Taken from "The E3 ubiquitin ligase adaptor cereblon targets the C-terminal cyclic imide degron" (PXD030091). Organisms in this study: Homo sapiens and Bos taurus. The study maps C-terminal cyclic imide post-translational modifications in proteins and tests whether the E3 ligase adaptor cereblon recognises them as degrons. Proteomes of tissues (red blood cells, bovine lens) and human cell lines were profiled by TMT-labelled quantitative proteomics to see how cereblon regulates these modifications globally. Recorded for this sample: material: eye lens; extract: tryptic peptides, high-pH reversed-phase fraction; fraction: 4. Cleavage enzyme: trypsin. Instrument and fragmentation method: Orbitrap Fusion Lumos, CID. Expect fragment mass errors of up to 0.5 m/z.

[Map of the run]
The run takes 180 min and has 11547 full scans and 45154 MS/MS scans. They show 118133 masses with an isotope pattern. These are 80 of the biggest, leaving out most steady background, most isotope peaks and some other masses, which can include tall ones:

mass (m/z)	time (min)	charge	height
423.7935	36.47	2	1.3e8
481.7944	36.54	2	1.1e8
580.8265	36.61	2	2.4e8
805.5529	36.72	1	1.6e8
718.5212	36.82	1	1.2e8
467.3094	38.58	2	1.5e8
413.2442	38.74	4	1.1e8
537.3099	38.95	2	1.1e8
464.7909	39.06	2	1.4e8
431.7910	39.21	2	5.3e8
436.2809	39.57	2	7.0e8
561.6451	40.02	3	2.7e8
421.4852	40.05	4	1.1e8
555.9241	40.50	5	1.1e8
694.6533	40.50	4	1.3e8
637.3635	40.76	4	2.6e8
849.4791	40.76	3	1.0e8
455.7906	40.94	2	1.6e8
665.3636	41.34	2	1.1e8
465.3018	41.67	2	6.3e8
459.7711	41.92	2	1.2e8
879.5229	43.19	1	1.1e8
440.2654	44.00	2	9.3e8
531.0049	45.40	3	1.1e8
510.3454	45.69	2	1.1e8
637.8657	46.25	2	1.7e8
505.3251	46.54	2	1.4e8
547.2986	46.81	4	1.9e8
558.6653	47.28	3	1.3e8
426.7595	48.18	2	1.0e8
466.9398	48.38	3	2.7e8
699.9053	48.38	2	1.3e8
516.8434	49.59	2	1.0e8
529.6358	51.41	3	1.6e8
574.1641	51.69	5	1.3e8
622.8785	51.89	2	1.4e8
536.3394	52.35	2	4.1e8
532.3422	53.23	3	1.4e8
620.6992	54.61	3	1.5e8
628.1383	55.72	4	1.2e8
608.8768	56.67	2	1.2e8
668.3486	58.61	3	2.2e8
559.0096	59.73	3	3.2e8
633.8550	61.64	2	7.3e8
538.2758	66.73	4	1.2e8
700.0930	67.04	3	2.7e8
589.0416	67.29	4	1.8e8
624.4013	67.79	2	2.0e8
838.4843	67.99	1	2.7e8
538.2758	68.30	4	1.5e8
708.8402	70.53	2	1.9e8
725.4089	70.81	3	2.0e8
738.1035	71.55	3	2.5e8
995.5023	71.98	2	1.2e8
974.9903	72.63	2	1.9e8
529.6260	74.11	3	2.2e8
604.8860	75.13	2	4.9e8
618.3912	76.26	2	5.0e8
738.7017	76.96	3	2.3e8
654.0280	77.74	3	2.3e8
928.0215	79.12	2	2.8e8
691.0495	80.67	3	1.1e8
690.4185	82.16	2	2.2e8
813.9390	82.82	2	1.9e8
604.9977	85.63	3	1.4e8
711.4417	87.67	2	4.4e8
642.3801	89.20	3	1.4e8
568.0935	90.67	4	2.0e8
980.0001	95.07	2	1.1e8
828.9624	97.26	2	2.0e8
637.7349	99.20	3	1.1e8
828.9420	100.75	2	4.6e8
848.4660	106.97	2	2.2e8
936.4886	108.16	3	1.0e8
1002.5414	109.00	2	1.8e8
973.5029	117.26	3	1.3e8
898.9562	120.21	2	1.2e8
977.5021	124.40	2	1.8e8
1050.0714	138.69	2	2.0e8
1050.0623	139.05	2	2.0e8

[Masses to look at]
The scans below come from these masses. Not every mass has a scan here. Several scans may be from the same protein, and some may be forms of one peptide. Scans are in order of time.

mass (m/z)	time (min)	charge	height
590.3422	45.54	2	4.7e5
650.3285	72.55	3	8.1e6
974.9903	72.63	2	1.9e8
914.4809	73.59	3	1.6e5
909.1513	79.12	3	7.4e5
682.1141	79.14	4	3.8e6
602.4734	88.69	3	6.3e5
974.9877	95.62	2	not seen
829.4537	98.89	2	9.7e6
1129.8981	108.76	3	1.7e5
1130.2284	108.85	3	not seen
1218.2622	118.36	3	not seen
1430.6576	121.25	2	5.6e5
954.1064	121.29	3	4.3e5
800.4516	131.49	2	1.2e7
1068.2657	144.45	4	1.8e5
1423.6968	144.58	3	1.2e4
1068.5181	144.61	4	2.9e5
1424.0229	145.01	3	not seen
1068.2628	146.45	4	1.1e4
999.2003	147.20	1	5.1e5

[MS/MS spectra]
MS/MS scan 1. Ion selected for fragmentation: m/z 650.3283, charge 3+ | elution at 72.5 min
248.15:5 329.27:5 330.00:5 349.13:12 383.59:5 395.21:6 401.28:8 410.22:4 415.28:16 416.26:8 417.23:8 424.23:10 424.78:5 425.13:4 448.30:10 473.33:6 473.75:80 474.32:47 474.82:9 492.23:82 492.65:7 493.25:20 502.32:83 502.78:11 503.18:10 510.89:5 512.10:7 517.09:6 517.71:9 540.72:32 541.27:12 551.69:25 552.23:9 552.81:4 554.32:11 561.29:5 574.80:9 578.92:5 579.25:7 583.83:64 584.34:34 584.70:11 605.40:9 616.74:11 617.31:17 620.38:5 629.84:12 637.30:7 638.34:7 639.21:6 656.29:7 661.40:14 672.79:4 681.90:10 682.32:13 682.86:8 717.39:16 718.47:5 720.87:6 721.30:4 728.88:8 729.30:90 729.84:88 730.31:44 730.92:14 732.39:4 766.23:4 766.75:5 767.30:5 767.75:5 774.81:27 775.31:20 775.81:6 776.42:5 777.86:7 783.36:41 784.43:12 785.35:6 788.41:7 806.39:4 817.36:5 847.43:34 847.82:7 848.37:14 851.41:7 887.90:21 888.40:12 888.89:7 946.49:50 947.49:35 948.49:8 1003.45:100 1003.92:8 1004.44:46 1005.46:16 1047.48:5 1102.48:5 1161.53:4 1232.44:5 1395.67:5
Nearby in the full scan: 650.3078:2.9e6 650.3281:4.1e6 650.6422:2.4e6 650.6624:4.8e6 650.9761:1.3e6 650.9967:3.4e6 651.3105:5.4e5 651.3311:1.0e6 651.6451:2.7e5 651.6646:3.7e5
Assigned peaks: 329.27 [b1] | 395.21 [y3] | 424.23 [b6 2+] | 473.75 [y7 2+ or b7 2+] | 492.23 [y4] | 502.32 [y8 2+ or b8 2+] | 551.69 [y9 2+] | 574.80 [b9-H2O 2+] | 583.83 [b9 2+] | 637.30 [y5-H2O] | 661.40 [b5] | 729.30 [b11 2+] | 767.30 [y13 2+] | 777.86 [b12 2+] | 783.36 [y6] | 784.43 [y6 13C] | 806.39 [b13 2+] | 847.43 [b6] | 887.90 [b14 2+] | 946.49 [b7 or y7] | 1003.45 [y8] | 1102.48 [y9]
Plausible peptides:
1) [+229.1629]-VSSGTWVGYQYPGYR - firm, 99%
From: Beta-crystallin B1 (CRYBB1, P07318)

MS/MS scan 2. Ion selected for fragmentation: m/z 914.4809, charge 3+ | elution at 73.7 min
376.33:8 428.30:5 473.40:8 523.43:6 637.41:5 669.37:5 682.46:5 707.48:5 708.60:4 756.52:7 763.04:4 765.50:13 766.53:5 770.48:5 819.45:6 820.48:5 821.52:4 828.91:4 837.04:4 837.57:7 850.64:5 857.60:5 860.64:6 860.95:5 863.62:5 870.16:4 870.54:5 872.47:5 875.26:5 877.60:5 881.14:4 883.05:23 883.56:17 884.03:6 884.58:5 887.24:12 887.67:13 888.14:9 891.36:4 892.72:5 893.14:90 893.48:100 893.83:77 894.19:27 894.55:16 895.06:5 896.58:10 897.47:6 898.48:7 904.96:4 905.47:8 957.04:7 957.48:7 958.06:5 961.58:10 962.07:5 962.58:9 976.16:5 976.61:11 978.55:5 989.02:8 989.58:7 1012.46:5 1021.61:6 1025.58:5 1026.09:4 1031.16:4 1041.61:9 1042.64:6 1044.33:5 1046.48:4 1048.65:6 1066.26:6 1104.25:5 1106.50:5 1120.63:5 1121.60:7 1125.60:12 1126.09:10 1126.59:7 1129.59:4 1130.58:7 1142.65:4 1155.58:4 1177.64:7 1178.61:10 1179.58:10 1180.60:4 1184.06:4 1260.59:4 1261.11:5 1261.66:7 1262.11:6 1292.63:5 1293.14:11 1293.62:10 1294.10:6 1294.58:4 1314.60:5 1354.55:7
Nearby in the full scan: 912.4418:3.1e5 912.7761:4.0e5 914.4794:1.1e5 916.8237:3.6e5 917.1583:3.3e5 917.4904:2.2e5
Assigned peaks: 376.33 [y1] | 523.43 [y2] | 637.41 [y3] | 765.50 [y5] | 766.53 [y5 13C] | 893.48 [y11 2+] | 894.55 [y6] | 957.48 [b6] | 961.58 [y12 2+] | 989.02 [b12 2+] | 1026.09 [y13 2+] | 1041.61 [y7] | 1042.64 [y7 13C] | 1125.60 [y15 2+]
Plausible peptides:
1) [+229.1629]-M[+15.9949]DAQEHK[+229.1629]LC[+57.0215]LFEGANFK[+229.1629] - firm, 99%
From: Beta-crystallin B1 (CRYBB1, P07318)

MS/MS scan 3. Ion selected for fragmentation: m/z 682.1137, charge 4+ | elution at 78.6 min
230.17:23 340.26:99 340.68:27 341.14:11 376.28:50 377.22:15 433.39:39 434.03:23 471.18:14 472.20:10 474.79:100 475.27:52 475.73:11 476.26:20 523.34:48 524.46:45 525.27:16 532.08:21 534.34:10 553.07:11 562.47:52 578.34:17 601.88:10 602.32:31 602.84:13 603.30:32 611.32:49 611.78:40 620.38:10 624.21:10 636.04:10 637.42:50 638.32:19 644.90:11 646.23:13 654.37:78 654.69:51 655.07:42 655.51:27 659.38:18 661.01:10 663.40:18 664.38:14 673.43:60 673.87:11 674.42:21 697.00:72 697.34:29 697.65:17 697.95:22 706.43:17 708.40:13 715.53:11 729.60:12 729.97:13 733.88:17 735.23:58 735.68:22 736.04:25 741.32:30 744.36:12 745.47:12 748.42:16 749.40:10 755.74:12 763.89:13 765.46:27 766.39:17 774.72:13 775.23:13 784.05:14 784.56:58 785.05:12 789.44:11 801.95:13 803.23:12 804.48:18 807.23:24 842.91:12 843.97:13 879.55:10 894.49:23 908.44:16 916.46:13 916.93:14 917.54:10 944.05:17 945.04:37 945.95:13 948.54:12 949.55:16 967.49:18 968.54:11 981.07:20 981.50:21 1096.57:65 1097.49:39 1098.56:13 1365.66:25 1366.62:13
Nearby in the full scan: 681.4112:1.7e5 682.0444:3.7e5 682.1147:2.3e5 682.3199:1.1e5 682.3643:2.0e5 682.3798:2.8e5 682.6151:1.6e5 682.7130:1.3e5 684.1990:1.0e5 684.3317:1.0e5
Against scan 2, the neutral mass is about 16.00 Da lighter. Recurring here: that scan's y1, y2, y3, y5 and y6. Shifted by that mass, divided by the ion's charge: scan 2's b12 2+ to 981.07.
Assigned peaks: 376.28 [y1] | 377.22 [y1 13C] | 523.34 [y2] | 562.47 [b10 3+] | 620.38 [y3-NH3] | 637.42 [y3] | 638.32 [y3 13C] | 654.37 [b12 3+] | 673.43 [b13 3+] | 697.34 [b8-H2O 2+ or b14 3+] | 706.43 [b8 2+] | 708.40 [y4] | 735.23 [b15 3+] | 748.42 [y5-NH3] | 749.40 [y5-NH3 13C] | 765.46 [y5] | 766.39 [y5 13C] | 804.48 [b5] | 842.91 [b10 2+] | 894.49 [y6] | 916.46 [b11 2+] | 981.07 [b12 2+]
Plausible peptides:
1) [+229.1629]-MDAQEHK[+229.1629]LC[+57.0215]LFEGANFK[+229.1629] - firm, 99%
From: Beta-crystallin B1 (CRYBB1, P07318)

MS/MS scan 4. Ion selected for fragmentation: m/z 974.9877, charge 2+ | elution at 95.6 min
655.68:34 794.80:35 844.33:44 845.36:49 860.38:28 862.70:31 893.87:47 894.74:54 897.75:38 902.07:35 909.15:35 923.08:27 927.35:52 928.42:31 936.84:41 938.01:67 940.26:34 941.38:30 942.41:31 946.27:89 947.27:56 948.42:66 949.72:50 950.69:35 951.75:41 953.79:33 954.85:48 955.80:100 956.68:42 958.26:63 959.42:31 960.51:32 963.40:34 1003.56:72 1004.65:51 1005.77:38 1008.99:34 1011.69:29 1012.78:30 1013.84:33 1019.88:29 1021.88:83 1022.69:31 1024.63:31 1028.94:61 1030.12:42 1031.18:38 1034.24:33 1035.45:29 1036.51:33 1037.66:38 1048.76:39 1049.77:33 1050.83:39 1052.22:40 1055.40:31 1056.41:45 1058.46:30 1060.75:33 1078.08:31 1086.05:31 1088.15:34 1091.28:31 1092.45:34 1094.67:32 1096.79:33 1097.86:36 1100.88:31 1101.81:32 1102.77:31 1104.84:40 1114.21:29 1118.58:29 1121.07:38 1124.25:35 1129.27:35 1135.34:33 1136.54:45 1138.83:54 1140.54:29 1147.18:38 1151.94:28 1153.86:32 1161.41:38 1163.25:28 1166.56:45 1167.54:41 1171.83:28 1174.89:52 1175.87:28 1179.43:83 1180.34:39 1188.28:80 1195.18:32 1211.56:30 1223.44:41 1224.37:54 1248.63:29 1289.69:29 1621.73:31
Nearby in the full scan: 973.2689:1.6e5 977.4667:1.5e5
Assigned peaks: 946.27 [y7] | 947.27 [y7 13C] | 1003.56 [y8 or b8] | 1166.56 [b9] | 1167.54 [b9 13C]
Plausible peptides:
1) [+229.1629]-VSSGTWVGYQYPGYR - good, 90%
From: Beta-crystallin B1 (CRYBB1, P07318)

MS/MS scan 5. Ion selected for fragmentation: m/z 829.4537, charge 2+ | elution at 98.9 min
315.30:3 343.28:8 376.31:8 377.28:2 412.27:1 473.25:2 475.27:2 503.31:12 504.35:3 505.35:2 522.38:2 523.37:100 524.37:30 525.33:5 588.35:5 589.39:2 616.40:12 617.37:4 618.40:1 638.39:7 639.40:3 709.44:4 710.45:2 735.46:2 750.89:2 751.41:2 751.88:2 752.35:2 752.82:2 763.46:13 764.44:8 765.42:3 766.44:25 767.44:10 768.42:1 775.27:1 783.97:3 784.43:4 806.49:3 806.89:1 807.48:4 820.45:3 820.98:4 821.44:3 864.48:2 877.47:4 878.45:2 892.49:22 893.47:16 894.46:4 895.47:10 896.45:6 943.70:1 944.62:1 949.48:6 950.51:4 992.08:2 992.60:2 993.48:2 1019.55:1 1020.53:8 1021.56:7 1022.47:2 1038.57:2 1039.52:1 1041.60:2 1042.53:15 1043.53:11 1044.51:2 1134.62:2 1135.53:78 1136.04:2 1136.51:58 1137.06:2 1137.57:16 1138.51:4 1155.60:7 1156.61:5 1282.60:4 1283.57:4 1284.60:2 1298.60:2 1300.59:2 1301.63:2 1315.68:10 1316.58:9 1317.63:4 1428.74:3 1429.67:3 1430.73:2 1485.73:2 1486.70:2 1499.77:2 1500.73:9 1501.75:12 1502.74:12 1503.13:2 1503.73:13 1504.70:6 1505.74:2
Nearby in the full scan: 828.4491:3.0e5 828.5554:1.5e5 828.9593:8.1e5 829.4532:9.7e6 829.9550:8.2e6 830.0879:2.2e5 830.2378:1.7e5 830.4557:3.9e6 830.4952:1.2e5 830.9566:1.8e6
Assigned peaks: 315.30 [a1] | 343.28 [b1] | 376.31 [y1] | 377.28 [y1 13C] | 503.31 [b2] | 504.35 [b2 13C] | 523.37 [y2] | 524.37 [y2 13C] | 588.35 [a3] | 616.40 [b3] | 617.37 [b3 13C] | 638.39 [y3] | 639.40 [y3 13C] | 709.44 [y4] | 710.45 [y4 13C] | 735.46 [a4] | 763.46 [b4] | 764.44 [b4 13C] | 766.44 [y5] | 767.44 [y5 13C] | 820.45 [prec-H2O 2+] | 877.47 [y6-H2O] | 892.49 [b5] | 893.47 [b5 13C] | 895.47 [y6] | 896.45 [y6 13C] | 949.48 [b6] | 950.51 [b6 13C] | 1020.53 [b7] | 1042.53 [y7] | 1043.53 [y7 13C] | 1135.53 [b8] | 1155.60 [y8] | 1156.61 [y8 13C] | 1282.60 [b9] | 1283.57 [b9 13C] | 1315.68 [y9] | 1316.58 [y9 13C]
Plausible peptides:
1) [+229.1629]-LC[+57.0215]LFEGAN[+0.9840]FK[+229.1629] - firm, 99%
From: Beta-crystallin B1 (CRYBB1, P07318)

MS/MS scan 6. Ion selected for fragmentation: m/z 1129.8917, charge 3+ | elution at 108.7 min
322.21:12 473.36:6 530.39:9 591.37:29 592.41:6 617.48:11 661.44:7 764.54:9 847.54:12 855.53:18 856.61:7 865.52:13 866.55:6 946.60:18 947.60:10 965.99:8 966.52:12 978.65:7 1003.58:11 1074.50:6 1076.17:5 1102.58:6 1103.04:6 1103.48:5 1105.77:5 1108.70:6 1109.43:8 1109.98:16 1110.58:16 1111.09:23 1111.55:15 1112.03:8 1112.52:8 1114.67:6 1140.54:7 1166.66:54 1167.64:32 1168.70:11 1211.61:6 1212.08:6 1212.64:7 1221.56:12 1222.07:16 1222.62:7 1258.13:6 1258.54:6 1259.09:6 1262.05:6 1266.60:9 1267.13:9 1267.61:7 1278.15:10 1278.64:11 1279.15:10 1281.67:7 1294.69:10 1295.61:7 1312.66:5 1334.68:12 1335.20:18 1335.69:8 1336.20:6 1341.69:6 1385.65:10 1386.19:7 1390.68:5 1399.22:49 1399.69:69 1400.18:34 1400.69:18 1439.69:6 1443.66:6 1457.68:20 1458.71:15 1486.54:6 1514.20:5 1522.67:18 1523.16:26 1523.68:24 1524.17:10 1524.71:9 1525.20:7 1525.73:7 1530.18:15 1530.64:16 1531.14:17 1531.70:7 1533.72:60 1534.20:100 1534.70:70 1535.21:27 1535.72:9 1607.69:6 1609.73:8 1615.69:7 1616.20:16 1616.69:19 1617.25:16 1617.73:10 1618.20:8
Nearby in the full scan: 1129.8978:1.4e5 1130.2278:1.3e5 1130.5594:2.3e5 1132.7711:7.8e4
Assigned peaks: 322.21 [y2] | 591.37 [y5] | 592.41 [y5 13C] | 661.44 [b5] | 847.54 [b6] | 946.60 [y8 or b7] | 965.99 [y16 2+ or b15 2+] | 1003.58 [b8] | 1076.17 [b17 2+] | 1102.58 [y18-H2O 2+] | 1166.66 [b9] | 1167.64 [b9 13C] | 1221.56 [y20 2+ or b19 2+] | 1278.15 [b20 2+] | 1294.69 [b10] | 1295.61 [b10 13C] | 1334.68 [b21 2+] | 1399.69 [b22 2+] | 1457.68 [y12] | 1458.71 [y12 13C] | 1530.64 [y26 2+] | 1534.20 [b25 2+]
Plausible peptides:
1) [+229.1629]-VSSGTWVGYQYPGYRGYQYLLEPGDFR - firm, 99%
From: Beta-crystallin B1 (CRYBB1, P07318)

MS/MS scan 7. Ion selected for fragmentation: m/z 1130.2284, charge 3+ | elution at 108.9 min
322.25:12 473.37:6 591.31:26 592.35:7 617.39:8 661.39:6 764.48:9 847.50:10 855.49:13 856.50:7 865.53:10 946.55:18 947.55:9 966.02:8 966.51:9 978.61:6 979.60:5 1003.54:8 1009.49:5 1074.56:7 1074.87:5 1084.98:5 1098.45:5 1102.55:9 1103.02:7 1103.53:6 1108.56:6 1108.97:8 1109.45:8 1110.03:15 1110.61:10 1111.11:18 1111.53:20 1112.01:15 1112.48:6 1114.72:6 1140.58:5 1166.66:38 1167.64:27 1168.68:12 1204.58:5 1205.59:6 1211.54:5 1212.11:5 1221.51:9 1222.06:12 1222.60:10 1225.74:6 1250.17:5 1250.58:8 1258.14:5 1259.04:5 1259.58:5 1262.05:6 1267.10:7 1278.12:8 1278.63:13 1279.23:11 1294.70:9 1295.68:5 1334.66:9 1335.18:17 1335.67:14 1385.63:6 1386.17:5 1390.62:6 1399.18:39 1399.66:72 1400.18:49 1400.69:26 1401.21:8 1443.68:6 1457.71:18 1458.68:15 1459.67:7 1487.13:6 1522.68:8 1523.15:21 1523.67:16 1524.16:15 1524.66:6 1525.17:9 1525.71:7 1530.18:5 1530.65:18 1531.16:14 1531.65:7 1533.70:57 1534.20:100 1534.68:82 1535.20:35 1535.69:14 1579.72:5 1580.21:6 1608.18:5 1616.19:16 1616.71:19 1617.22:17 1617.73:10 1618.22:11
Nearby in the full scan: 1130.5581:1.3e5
Compared with scan 6, the neutral mass is about 1.01 Da heavier. Shared peaks include that scan's b9, b21 2+, b22 2+, b25 2+, y2, y5, y12 and y26 2+.
Assigned peaks: 322.25 [y2] | 591.31 [y5] | 592.35 [y5 13C] | 661.39 [b5] | 847.50 [b6] | 946.55 [y8 or b7] | 966.02 [y16 2+] | 1003.54 [b8] | 1103.02 [y18-H2O 2+] | 1109.45 [y9] | 1140.58 [b18 2+] | 1166.66 [b9] | 1167.64 [b9 13C] | 1222.06 [y20 2+ or b19 2+] | 1278.63 [b20 2+ or b10-NH3] | 1295.68 [b10] | 1335.18 [b21 2+] | 1399.66 [b22 2+] | 1400.69 [y11] | 1443.68 [y24 2+] | 1457.71 [y12] | 1487.13 [y25 2+] | 1530.65 [y26 2+] | 1534.20 [b25 2+]
Plausible peptides:
1) [+229.1629]-VSSGTWVGYQ[+0.9840]YPGYRGYQYLLEPGDFR - tentative, 55%
2) [+229.1629]-VSSGTWVGYQYPGYRGYQ[+0.9840]YLLEPGDFR - speculative, 35%
From: Beta-crystallin B1 (CRYBB1, P07318)

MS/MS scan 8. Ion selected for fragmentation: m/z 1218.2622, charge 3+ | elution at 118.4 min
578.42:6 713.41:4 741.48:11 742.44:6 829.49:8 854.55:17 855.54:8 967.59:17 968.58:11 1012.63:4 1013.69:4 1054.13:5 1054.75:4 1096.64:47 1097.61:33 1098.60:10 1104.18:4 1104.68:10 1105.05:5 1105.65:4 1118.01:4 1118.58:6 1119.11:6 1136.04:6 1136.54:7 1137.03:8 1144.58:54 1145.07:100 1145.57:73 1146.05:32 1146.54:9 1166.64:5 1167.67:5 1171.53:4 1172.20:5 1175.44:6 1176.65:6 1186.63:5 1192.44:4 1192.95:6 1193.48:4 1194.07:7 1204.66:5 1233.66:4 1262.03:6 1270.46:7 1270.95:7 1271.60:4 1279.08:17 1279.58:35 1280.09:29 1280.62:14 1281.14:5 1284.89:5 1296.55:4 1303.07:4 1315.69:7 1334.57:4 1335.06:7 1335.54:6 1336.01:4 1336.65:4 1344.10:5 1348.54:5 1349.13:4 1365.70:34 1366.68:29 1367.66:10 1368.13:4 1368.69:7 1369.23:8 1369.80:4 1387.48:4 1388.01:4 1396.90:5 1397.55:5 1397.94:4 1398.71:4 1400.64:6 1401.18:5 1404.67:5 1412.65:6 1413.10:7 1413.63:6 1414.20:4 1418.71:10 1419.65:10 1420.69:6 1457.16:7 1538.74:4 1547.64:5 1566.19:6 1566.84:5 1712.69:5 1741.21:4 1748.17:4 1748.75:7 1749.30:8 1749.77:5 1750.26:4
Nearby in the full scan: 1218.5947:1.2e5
Assigned peaks: 578.42 [b3] | 741.48 [b4] | 742.44 [b4 13C] | 829.49 [y7] | 854.55 [b5] | 855.54 [b5 13C] | 967.59 [b6] | 968.58 [b6 13C] | 1096.64 [b7] | 1097.61 [b7 13C] | 1104.68 [y9] | 1144.58 [y18 2+] | 1176.65 [b8-NH3] | 1233.66 [b9-NH3] | 1279.58 [y21 2+] | 1365.70 [b10] | 1366.68 [b10 13C] | 1418.71 [y12] | 1419.65 [y12 13C]
Plausible peptides:
1) [+229.1629]-GYQYLLEPGDFRHWNEWGAFQPQMQAVR - good, 90%
From: Beta-crystallin B1 (CRYBB1, P07318)

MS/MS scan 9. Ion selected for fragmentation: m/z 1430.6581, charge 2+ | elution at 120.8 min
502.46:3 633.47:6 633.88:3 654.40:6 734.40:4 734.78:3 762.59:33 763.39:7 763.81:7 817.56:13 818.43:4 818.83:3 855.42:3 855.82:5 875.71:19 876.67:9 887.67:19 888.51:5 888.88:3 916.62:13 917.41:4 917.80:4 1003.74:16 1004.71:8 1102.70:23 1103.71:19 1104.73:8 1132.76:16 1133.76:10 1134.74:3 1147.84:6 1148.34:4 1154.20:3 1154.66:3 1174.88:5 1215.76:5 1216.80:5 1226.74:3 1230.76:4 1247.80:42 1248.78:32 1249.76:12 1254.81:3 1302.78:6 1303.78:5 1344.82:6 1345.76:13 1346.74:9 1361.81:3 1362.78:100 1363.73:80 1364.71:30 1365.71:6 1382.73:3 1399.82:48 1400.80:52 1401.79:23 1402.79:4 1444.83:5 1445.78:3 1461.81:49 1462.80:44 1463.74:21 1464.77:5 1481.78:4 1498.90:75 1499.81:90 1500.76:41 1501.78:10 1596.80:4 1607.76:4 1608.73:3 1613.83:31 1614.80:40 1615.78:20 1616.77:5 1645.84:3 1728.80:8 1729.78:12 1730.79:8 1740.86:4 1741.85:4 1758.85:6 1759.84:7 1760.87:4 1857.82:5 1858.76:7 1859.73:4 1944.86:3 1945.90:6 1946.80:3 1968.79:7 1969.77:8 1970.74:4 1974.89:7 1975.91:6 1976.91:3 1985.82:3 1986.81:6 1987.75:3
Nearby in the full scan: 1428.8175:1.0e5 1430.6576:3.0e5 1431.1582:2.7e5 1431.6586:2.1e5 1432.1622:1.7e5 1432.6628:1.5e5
Assigned peaks: 502.46 [b3] | 633.47 [b4] | 654.40 [y5] | 762.59 [b5] | 763.39 [b5 13C] | 817.56 [y6] | 818.43 [y6 13C] | 875.71 [b6] | 876.67 [b6 13C] | 916.62 [y7] | 1003.74 [b7] | 1004.71 [b7 13C] | 1102.70 [y8] | 1103.71 [y8 13C] | 1132.76 [b8] | 1133.76 [b8 13C] | 1215.76 [y9] | 1247.80 [b9] | 1248.78 [b9 13C] | 1302.78 [y10] | 1303.78 [y10 13C] | 1344.82 [b10-H2O] | 1345.76 [b10-NH3] | 1346.74 [b10-NH3 13C] | 1362.78 [b10] | 1363.73 [b10 13C] | 1382.73 [y11-NH3] | 1399.82 [y11] | 1400.80 [y11 13C] | 1444.83 [b11-NH3] | 1445.78 [b11-NH3 13C] | 1461.81 [b11] | 1462.80 [b11 13C] | 1498.90 [y12] | 1613.83 [y13] | 1645.84 [b13] | 1728.80 [y14]
Plausible peptides:
1) [+229.1629]-GNTMEIQEDDVPSLWVYGFC[+57.0215]DR - firm, 99%
From: Beta-crystallin B1 (CRYBB1, P07318)

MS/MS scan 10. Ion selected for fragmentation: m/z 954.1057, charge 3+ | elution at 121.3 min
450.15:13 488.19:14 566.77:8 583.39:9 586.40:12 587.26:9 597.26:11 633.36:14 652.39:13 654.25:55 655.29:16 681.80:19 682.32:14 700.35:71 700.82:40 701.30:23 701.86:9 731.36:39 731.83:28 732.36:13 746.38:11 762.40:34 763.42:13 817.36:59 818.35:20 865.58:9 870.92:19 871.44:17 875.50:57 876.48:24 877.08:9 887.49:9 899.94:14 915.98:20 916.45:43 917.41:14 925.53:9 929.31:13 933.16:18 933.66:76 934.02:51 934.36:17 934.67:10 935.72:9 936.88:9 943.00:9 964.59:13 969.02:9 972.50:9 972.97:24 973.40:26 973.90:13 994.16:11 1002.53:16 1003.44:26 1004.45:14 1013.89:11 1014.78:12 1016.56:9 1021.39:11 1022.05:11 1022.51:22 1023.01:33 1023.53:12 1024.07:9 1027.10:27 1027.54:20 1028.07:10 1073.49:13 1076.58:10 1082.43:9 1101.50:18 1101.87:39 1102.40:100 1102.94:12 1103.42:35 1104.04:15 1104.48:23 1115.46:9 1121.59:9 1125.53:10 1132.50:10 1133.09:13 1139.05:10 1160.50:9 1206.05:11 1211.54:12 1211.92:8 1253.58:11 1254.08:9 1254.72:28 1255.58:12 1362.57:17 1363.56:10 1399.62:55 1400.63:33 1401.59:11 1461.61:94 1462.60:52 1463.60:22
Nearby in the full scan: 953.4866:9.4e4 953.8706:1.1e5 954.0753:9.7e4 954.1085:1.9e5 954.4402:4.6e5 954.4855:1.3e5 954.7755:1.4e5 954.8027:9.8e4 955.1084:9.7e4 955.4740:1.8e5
The same neutral mass as scan 9, in a different charge state. Shared peaks include that scan's b7, b10, b11, y5, y6, y7, y8 and y11.
Assigned peaks: 450.15 [y3] | 597.26 [y4] | 633.36 [b4] | 654.25 [y5] | 655.29 [y5 13C] | 700.35 [y11 2+] | 731.36 [b11 2+] | 762.40 [b5] | 763.42 [b5 13C] | 817.36 [y6] | 818.35 [y6 13C] | 875.50 [b6] | 876.48 [b6 13C] | 916.45 [y7] | 917.41 [y7 13C] | 929.31 [y15 2+] | 972.97 [b15 2+] | 1003.44 [b7] | 1004.45 [b7 13C] | 1022.51 [b16 2+] | 1102.40 [y8] | 1104.04 [b17 2+] | 1132.50 [b8 or b18 2+] | 1206.05 [b19 2+] | 1362.57 [b10] | 1363.56 [b10 13C] | 1399.62 [y11] | 1400.63 [y11 13C] | 1461.61 [b11] | 1462.60 [b11 13C]
Plausible peptides:
1) [+229.1629]-GNTMEIQEDDVPSLWVYGFC[+57.0215]DR - firm, 99%
From: Beta-crystallin B1 (CRYBB1, P07318)

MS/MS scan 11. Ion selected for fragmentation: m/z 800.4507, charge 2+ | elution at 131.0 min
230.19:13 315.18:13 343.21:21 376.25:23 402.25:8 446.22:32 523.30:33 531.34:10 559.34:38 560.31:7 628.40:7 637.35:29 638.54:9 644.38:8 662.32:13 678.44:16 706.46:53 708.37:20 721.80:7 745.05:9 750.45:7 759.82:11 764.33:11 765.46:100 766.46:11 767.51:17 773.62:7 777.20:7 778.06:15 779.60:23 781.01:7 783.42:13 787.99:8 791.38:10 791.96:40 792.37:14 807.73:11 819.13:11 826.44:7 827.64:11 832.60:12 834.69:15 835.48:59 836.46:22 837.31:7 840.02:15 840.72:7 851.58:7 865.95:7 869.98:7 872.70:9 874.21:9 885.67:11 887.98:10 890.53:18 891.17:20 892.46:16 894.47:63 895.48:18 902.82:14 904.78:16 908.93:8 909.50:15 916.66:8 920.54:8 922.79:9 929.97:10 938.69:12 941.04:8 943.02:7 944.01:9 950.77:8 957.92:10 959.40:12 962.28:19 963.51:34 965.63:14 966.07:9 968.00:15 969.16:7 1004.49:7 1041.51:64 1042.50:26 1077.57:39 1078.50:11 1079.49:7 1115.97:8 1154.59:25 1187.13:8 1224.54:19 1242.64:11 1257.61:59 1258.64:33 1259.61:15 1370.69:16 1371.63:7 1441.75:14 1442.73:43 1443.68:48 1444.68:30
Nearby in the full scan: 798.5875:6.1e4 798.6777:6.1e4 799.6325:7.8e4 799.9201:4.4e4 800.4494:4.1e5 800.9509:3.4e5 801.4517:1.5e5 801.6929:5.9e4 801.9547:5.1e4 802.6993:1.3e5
Relative to scan 5, this peptide measures about 58.01 Da lighter. The peaks in common include that scan's b1, y1 and y2. Shifted by that mass: scan 5's b8 to 1077.57, b9 to 1224.54, y5 to 708.37 (y4 here), y9 to 1257.61.
Assigned peaks: 315.18 [a1] | 343.21 [b1] | 376.25 [y1] | 446.22 [b2] | 523.30 [y2] | 531.34 [a3] | 559.34 [b3] | 560.31 [b3 13C] | 637.35 [y3] | 638.54 [y3 13C] | 678.44 [a4] | 706.46 [b4] | 708.37 [y4] | 765.46 [y5] | 766.46 [y5 13C] | 791.38 [prec-H2O 2+] | 835.48 [b5] | 836.46 [b5 13C] | 892.46 [b6] | 894.47 [y6] | 895.48 [y6 13C] | 963.51 [b7] | 1041.51 [y7] | 1042.50 [y7 13C] | 1077.57 [b8] | 1078.50 [b8 13C] | 1154.59 [y8] | 1224.54 [b9] | 1257.61 [y9] | 1258.64 [y9 13C]
Plausible peptides:
1) [+229.1629]-LCLFEGANFK[+229.1629] - firm, 99%
From: Beta-crystallin B1 (CRYBB1, P07318)

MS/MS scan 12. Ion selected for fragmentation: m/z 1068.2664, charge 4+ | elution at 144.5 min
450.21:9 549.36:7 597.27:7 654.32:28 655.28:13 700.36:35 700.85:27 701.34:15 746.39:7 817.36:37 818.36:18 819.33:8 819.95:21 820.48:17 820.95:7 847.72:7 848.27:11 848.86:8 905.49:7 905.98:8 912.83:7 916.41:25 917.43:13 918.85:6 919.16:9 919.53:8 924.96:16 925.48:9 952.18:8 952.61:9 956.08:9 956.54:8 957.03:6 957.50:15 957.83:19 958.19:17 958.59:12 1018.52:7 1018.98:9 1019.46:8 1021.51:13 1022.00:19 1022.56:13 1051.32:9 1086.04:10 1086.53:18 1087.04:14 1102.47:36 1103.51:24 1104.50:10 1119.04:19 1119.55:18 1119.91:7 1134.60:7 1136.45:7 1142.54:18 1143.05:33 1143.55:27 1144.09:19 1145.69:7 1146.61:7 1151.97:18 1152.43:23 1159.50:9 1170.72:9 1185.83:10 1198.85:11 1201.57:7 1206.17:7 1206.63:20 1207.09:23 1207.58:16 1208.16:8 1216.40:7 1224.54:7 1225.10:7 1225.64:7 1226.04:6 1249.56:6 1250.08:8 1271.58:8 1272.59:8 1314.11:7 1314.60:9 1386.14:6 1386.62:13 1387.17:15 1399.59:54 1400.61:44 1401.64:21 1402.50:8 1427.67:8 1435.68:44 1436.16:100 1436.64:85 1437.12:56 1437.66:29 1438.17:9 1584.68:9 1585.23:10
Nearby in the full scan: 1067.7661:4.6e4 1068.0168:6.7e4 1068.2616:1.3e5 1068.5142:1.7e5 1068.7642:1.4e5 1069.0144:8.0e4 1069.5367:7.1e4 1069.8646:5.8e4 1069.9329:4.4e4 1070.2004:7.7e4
Assigned peaks: 450.21 [y3] | 597.27 [y4] | 654.32 [y5] | 655.28 [y5 13C] | 700.36 [y11 2+] | 817.36 [y6] | 818.36 [y6 13C] | 819.95 [b10 2+] | 905.49 [b12 2+] | 916.41 [y7] | 917.43 [y7 13C] | 956.08 [b13 2+] | 1021.51 [b14 2+] | 1086.04 [b15 2+] | 1102.47 [y8] | 1103.51 [y8 13C] | 1134.60 [b8] | 1143.05 [b16 2+] | 1206.63 [b17 2+] | 1386.14 [b20 2+] | 1399.59 [y11] | 1400.61 [y11 13C] | 1436.16 [b21 2+]
Plausible peptides:
1) [+229.1629]-LC[+57.0215]LFEGANFK[+229.1629]GNTMEIQEDDVPSLWVYGFC[+57.0215]DR as its M+1 isotope - tentative, 45%
2) [+229.1629]-LC[+57.0215]LFEGANFK[+229.1629]GN[+0.9840]TMEIQEDDVPSLWVYGFC[+57.0215]DR - speculative, 35%
3) [+229.1629]-LC[+57.0215]LFEGAN[+0.9840]FK[+229.1629]GNTMEIQEDDVPSLWVYGFC[+57.0215]DR - speculative, 15%
4) [+229.1629]-LC[+57.0215]LFEGANFK[+229.1629]GNTMEIQ[+0.9840]EDDVPSLWVYGFC[+57.0215]DR - speculative, 5%
The 1 Da shift has two readings: isotope or deamidation.
From: Beta-crystallin B1 (CRYBB1, P07318)

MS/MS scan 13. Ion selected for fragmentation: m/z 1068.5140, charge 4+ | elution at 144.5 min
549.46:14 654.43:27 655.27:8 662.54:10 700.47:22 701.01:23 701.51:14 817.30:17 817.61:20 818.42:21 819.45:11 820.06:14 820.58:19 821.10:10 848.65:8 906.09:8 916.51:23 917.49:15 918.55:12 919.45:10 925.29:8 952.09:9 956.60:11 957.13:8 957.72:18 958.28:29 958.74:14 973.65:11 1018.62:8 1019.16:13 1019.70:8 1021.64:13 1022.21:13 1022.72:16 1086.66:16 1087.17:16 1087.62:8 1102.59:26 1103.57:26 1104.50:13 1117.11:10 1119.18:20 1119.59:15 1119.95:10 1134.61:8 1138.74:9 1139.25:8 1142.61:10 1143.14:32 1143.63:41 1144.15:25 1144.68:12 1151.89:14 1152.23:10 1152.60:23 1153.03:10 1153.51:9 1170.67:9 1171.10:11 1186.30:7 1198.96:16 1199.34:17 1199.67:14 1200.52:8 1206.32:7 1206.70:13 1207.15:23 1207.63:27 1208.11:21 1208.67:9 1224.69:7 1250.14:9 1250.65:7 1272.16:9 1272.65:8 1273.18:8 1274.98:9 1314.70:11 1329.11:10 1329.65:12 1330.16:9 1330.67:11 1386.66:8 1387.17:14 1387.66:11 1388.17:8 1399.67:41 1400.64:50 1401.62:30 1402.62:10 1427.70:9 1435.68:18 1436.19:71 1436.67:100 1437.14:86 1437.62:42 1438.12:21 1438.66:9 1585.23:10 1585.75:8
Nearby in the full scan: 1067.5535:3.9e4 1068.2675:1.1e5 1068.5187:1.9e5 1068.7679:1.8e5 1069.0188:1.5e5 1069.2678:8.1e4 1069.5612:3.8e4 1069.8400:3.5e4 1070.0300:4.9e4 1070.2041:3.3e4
Assigned peaks: 654.43 [y5] | 655.27 [y5 13C] | 817.61 [y6] | 820.06 [b10 2+] | 848.65 [b11 2+] | 906.09 [b12 2+] | 916.51 [y7] | 917.49 [y7 13C] | 956.60 [b13 2+] | 1022.21 [b14 2+] | 1086.66 [b15 2+] | 1102.59 [y8] | 1134.61 [b8] | 1143.14 [b16 2+] | 1207.15 [b17 2+] | 1399.67 [y11] | 1436.67 [b21 2+]
Plausible peptides:
1) [+229.1629]-LC[+57.0215]LFEGANFK[+229.1629]GN[+0.9840]TMEIQEDDVPSLWVYGFC[+57.0215]DR as its M+1 isotope - fair, 70%
2) [+229.1629]-LC[+57.0215]LFEGAN[+0.9840]FK[+229.1629]GNTMEIQEDDVPSLWVYGFC[+57.0215]DR as its M+1 isotope - speculative, 15%
From: Beta-crystallin B1 (CRYBB1, P07318)

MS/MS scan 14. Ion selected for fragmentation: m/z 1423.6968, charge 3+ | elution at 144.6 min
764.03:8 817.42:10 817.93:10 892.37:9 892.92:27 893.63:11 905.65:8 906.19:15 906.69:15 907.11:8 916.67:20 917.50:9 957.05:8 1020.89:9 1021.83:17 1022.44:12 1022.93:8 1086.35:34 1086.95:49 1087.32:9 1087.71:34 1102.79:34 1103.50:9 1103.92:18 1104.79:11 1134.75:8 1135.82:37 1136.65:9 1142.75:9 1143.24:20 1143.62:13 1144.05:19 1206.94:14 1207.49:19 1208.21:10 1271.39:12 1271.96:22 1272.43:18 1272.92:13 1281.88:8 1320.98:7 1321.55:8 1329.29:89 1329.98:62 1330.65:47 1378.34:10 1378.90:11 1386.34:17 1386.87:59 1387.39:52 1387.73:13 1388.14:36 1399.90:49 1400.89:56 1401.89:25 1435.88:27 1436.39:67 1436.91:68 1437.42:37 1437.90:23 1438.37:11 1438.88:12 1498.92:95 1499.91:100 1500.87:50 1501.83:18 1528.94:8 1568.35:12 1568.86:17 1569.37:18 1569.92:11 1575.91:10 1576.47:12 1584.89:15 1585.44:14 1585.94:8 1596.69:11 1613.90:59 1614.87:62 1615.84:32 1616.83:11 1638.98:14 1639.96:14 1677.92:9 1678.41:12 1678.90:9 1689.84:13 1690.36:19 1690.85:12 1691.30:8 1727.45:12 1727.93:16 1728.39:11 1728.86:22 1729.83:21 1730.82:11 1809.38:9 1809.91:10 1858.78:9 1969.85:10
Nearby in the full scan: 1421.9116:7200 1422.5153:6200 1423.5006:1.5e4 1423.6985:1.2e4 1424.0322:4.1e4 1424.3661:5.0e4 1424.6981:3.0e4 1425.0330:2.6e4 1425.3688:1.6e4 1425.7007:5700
Compared with scan 9, the neutral mass is about 1408.77 Da heavier. Recurring here: that scan's y6, y7, y8, y11, y12, y13 and y14.
Assigned peaks: 817.42 [y6] | 905.65 [b12 2+] | 916.67 [y7] | 917.50 [y7 13C] | 1020.89 [b7] | 1021.83 [b14 2+] | 1086.35 [b15 2+] | 1102.79 [y8] | 1134.75 [b8] | 1142.75 [b16 2+] | 1206.94 [b17 2+] | 1271.39 [b18 2+] | 1281.88 [b9] | 1386.34 [b20 2+] | 1399.90 [y11] | 1435.88 [b21 2+] | 1498.92 [y12] | 1499.91 [y12 13C] | 1568.35 [y24 2+] | 1613.90 [y13] | 1614.87 [y13 13C] | 1728.86 [y14] | 1729.83 [y14 13C]
Plausible peptides:
1) [+229.1629]-LC[+57.0215]LFEGANFK[+229.1629]GNTMEIQEDDVPSLWVYGFC[+57.0215]DR - good, 90%
From: Beta-crystallin B1 (CRYBB1, P07318)

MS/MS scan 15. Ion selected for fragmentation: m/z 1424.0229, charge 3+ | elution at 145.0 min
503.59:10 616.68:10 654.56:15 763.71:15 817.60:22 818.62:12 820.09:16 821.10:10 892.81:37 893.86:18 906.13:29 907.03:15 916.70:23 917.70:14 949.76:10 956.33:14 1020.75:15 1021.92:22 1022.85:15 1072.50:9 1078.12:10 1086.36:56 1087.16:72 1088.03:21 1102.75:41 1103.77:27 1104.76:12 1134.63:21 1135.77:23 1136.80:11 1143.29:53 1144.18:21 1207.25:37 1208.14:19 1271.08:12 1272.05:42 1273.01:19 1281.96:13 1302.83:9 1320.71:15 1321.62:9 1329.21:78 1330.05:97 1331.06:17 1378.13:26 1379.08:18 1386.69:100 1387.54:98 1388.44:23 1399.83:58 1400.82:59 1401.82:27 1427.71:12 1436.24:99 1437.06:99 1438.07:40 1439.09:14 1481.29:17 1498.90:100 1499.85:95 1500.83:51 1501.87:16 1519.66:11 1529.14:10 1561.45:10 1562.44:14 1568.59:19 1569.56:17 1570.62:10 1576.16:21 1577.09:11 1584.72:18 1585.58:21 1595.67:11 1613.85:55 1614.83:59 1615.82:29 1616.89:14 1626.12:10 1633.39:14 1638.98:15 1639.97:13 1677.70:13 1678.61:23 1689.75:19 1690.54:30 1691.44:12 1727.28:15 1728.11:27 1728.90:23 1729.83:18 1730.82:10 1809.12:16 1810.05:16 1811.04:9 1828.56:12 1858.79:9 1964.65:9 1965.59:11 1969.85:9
Against scan 14, this peptide measures about 0.98 Da heavier. Shared peaks include that scan's b20 2+, b21 2+, y6, y7, y8, y11, y12 and y13.
Assigned peaks: 503.59 [b2] | 616.68 [b3] | 654.56 [y5] | 763.71 [b4] | 817.60 [y6] | 818.62 [y6 13C] | 820.09 [b10 2+] | 892.81 [b5] | 893.86 [b5 13C] | 906.13 [b12 2+] | 916.70 [y7] | 917.70 [y7 13C] | 949.76 [b6] | 1020.75 [b7] | 1102.75 [y8] | 1103.77 [y8 13C] | 1143.29 [b16 2+] | 1207.25 [b17 2+] | 1272.05 [b18 2+] | 1281.96 [b9] | 1302.83 [y10] | 1329.21 [b19 2+] | 1386.69 [b20 2+] | 1399.83 [y11] | 1400.82 [y11 13C] | 1436.24 [b21 2+] | 1498.90 [y12] | 1499.85 [y12 13C] | 1576.16 [b24-H2O 2+] | 1613.85 [y13] | 1614.83 [y13 13C] | 1626.12 [y25 2+] | 1638.98 [b10] | 1639.97 [b10 13C] | 1809.12 [b27 2+] | 1964.65 [y31 2+]
Plausible peptides:
1) [+229.1629]-LC[+57.0215]LFEGANFK[+229.1629]GN[+0.9840]TMEIQEDDVPSLWVYGFC[+57.0215]DR - fair, 75%
2) [+229.1629]-LC[+57.0215]LFEGAN[+0.9840]FK[+229.1629]GNTMEIQEDDVPSLWVYGFC[+57.0215]DR - speculative, 10%
The peaks do not settle the modification site.
From: Beta-crystallin B1 (CRYBB1, P07318)

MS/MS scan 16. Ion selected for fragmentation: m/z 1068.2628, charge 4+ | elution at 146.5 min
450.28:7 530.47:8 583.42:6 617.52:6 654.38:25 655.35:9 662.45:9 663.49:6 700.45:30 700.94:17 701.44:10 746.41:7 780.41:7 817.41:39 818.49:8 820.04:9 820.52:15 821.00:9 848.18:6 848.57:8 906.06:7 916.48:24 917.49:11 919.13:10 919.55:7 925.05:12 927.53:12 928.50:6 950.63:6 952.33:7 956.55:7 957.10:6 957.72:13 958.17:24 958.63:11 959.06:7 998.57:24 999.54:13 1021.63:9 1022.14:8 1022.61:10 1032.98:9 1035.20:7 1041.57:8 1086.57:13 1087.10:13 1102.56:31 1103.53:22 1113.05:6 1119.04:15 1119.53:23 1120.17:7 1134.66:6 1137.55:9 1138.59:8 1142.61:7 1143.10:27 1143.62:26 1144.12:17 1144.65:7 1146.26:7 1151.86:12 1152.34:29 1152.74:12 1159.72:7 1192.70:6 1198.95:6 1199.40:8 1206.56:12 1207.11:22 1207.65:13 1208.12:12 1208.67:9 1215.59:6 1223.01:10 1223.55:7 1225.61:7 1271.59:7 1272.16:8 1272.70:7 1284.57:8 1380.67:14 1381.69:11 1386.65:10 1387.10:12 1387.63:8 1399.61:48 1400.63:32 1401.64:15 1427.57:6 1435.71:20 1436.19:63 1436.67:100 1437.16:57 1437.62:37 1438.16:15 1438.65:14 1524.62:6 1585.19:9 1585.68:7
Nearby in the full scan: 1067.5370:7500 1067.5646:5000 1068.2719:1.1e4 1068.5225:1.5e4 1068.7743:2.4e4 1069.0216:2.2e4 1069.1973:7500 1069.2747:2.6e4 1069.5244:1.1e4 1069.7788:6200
Against scan 14, the neutral mass is about 0.95 Da heavier. The peaks in common include that scan's b15 2+, b16 2+, b17 2+, b20 2+, y6, y7, y8 and y11.
Assigned peaks: 450.28 [y3] | 654.38 [y5] | 655.35 [y5 13C] | 700.45 [y11 2+] | 817.41 [y6] | 818.49 [y6 13C] | 820.04 [b10 2+] | 848.57 [b11 2+] | 906.06 [b12 2+] | 916.48 [y7] | 917.49 [y7 13C] | 956.55 [b13 2+] | 1022.14 [b14 2+] | 1086.57 [b15 2+] | 1102.56 [y8] | 1103.53 [y8 13C] | 1134.66 [b8] | 1143.10 [b16 2+] | 1207.11 [b17 2+] | 1215.59 [y9] | 1386.65 [b20 2+] | 1399.61 [y11] | 1400.63 [y11 13C] | 1436.67 [b21 2+] | 1585.19 [b24 2+]
Plausible peptides:
1) [+229.1629]-LC[+57.0215]LFEGANFK[+229.1629]GN[+0.9840]TMEIQEDDVPSLWVYGFC[+57.0215]DR - tentative, 55%
2) [+229.1629]-LC[+57.0215]LFEGAN[+0.9840]FK[+229.1629]GNTMEIQEDDVPSLWVYGFC[+57.0215]DR - speculative, 15%
The peaks do not settle the modification site.
From: Beta-crystallin B1 (CRYBB1, P07318), if the peptide is right

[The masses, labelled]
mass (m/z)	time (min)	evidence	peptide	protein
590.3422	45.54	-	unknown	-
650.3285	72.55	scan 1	[+229.1629]-VSSGTWVGYQYPGYR	CRYBB1
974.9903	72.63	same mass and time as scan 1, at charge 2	[+229.1629]-VSSGTWVGYQYPGYR	CRYBB1
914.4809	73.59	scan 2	[+229.1629]-M[+15.9949]DAQEHK[+229.1629]LC[+57.0215]LFEGANFK[+229.1629]	CRYBB1
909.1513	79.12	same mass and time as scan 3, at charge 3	[+229.1629]-MDAQEHK[+229.1629]LC[+57.0215]LFEGANFK[+229.1629]	CRYBB1
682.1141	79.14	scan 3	[+229.1629]-MDAQEHK[+229.1629]LC[+57.0215]LFEGANFK[+229.1629]	CRYBB1
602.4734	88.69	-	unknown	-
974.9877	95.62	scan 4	[+229.1629]-VSSGTWVGYQYPGYR	CRYBB1
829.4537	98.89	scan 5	[+229.1629]-LC[+57.0215]LFEGAN[+0.9840]FK[+229.1629]	CRYBB1
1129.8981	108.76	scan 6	[+229.1629]-VSSGTWVGYQYPGYRGYQYLLEPGDFR	CRYBB1
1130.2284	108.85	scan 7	[+229.1629]-VSSGTWVGYQ[+0.9840]YPGYRGYQYLLEPGDFR (uncertain)	CRYBB1
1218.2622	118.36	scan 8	[+229.1629]-GYQYLLEPGDFRHWNEWGAFQPQMQAVR	CRYBB1
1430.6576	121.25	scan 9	[+229.1629]-GNTMEIQEDDVPSLWVYGFC[+57.0215]DR	CRYBB1
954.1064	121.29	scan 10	[+229.1629]-GNTMEIQEDDVPSLWVYGFC[+57.0215]DR	CRYBB1
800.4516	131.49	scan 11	[+229.1629]-LCLFEGANFK[+229.1629]	CRYBB1
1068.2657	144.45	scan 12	[+229.1629]-LC[+57.0215]LFEGANFK[+229.1629]GNTMEIQEDDVPSLWVYGFC[+57.0215]DR as its M+1 isotope (uncertain)	CRYBB1
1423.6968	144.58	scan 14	[+229.1629]-LC[+57.0215]LFEGANFK[+229.1629]GNTMEIQEDDVPSLWVYGFC[+57.0215]DR	CRYBB1
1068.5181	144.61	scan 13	[+229.1629]-LC[+57.0215]LFEGANFK[+229.1629]GN[+0.9840]TMEIQEDDVPSLWVYGFC[+57.0215]DR as its M+1 isotope (uncertain)	CRYBB1
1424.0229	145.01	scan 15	[+229.1629]-LC[+57.0215]LFEGANFK[+229.1629]GN[+0.9840]TMEIQEDDVPSLWVYGFC[+57.0215]DR (site uncertain)	CRYBB1
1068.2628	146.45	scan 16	[+229.1629]-LC[+57.0215]LFEGANFK[+229.1629]GN[+0.9840]TMEIQEDDVPSLWVYGFC[+57.0215]DR (uncertain)	CRYBB1, if the peptide is right
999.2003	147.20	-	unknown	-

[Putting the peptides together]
- Scans 1, 2, 3, 4, 5, 6, 7, 8, 9, 10, 11, 12, 13, 14 and 15: 7 peptides of Beta-crystallin B1 (CRYBB1, P07318). These scans cover residues 145-183 and 189-231 of its 253 residues. Scan 16 may belong here too.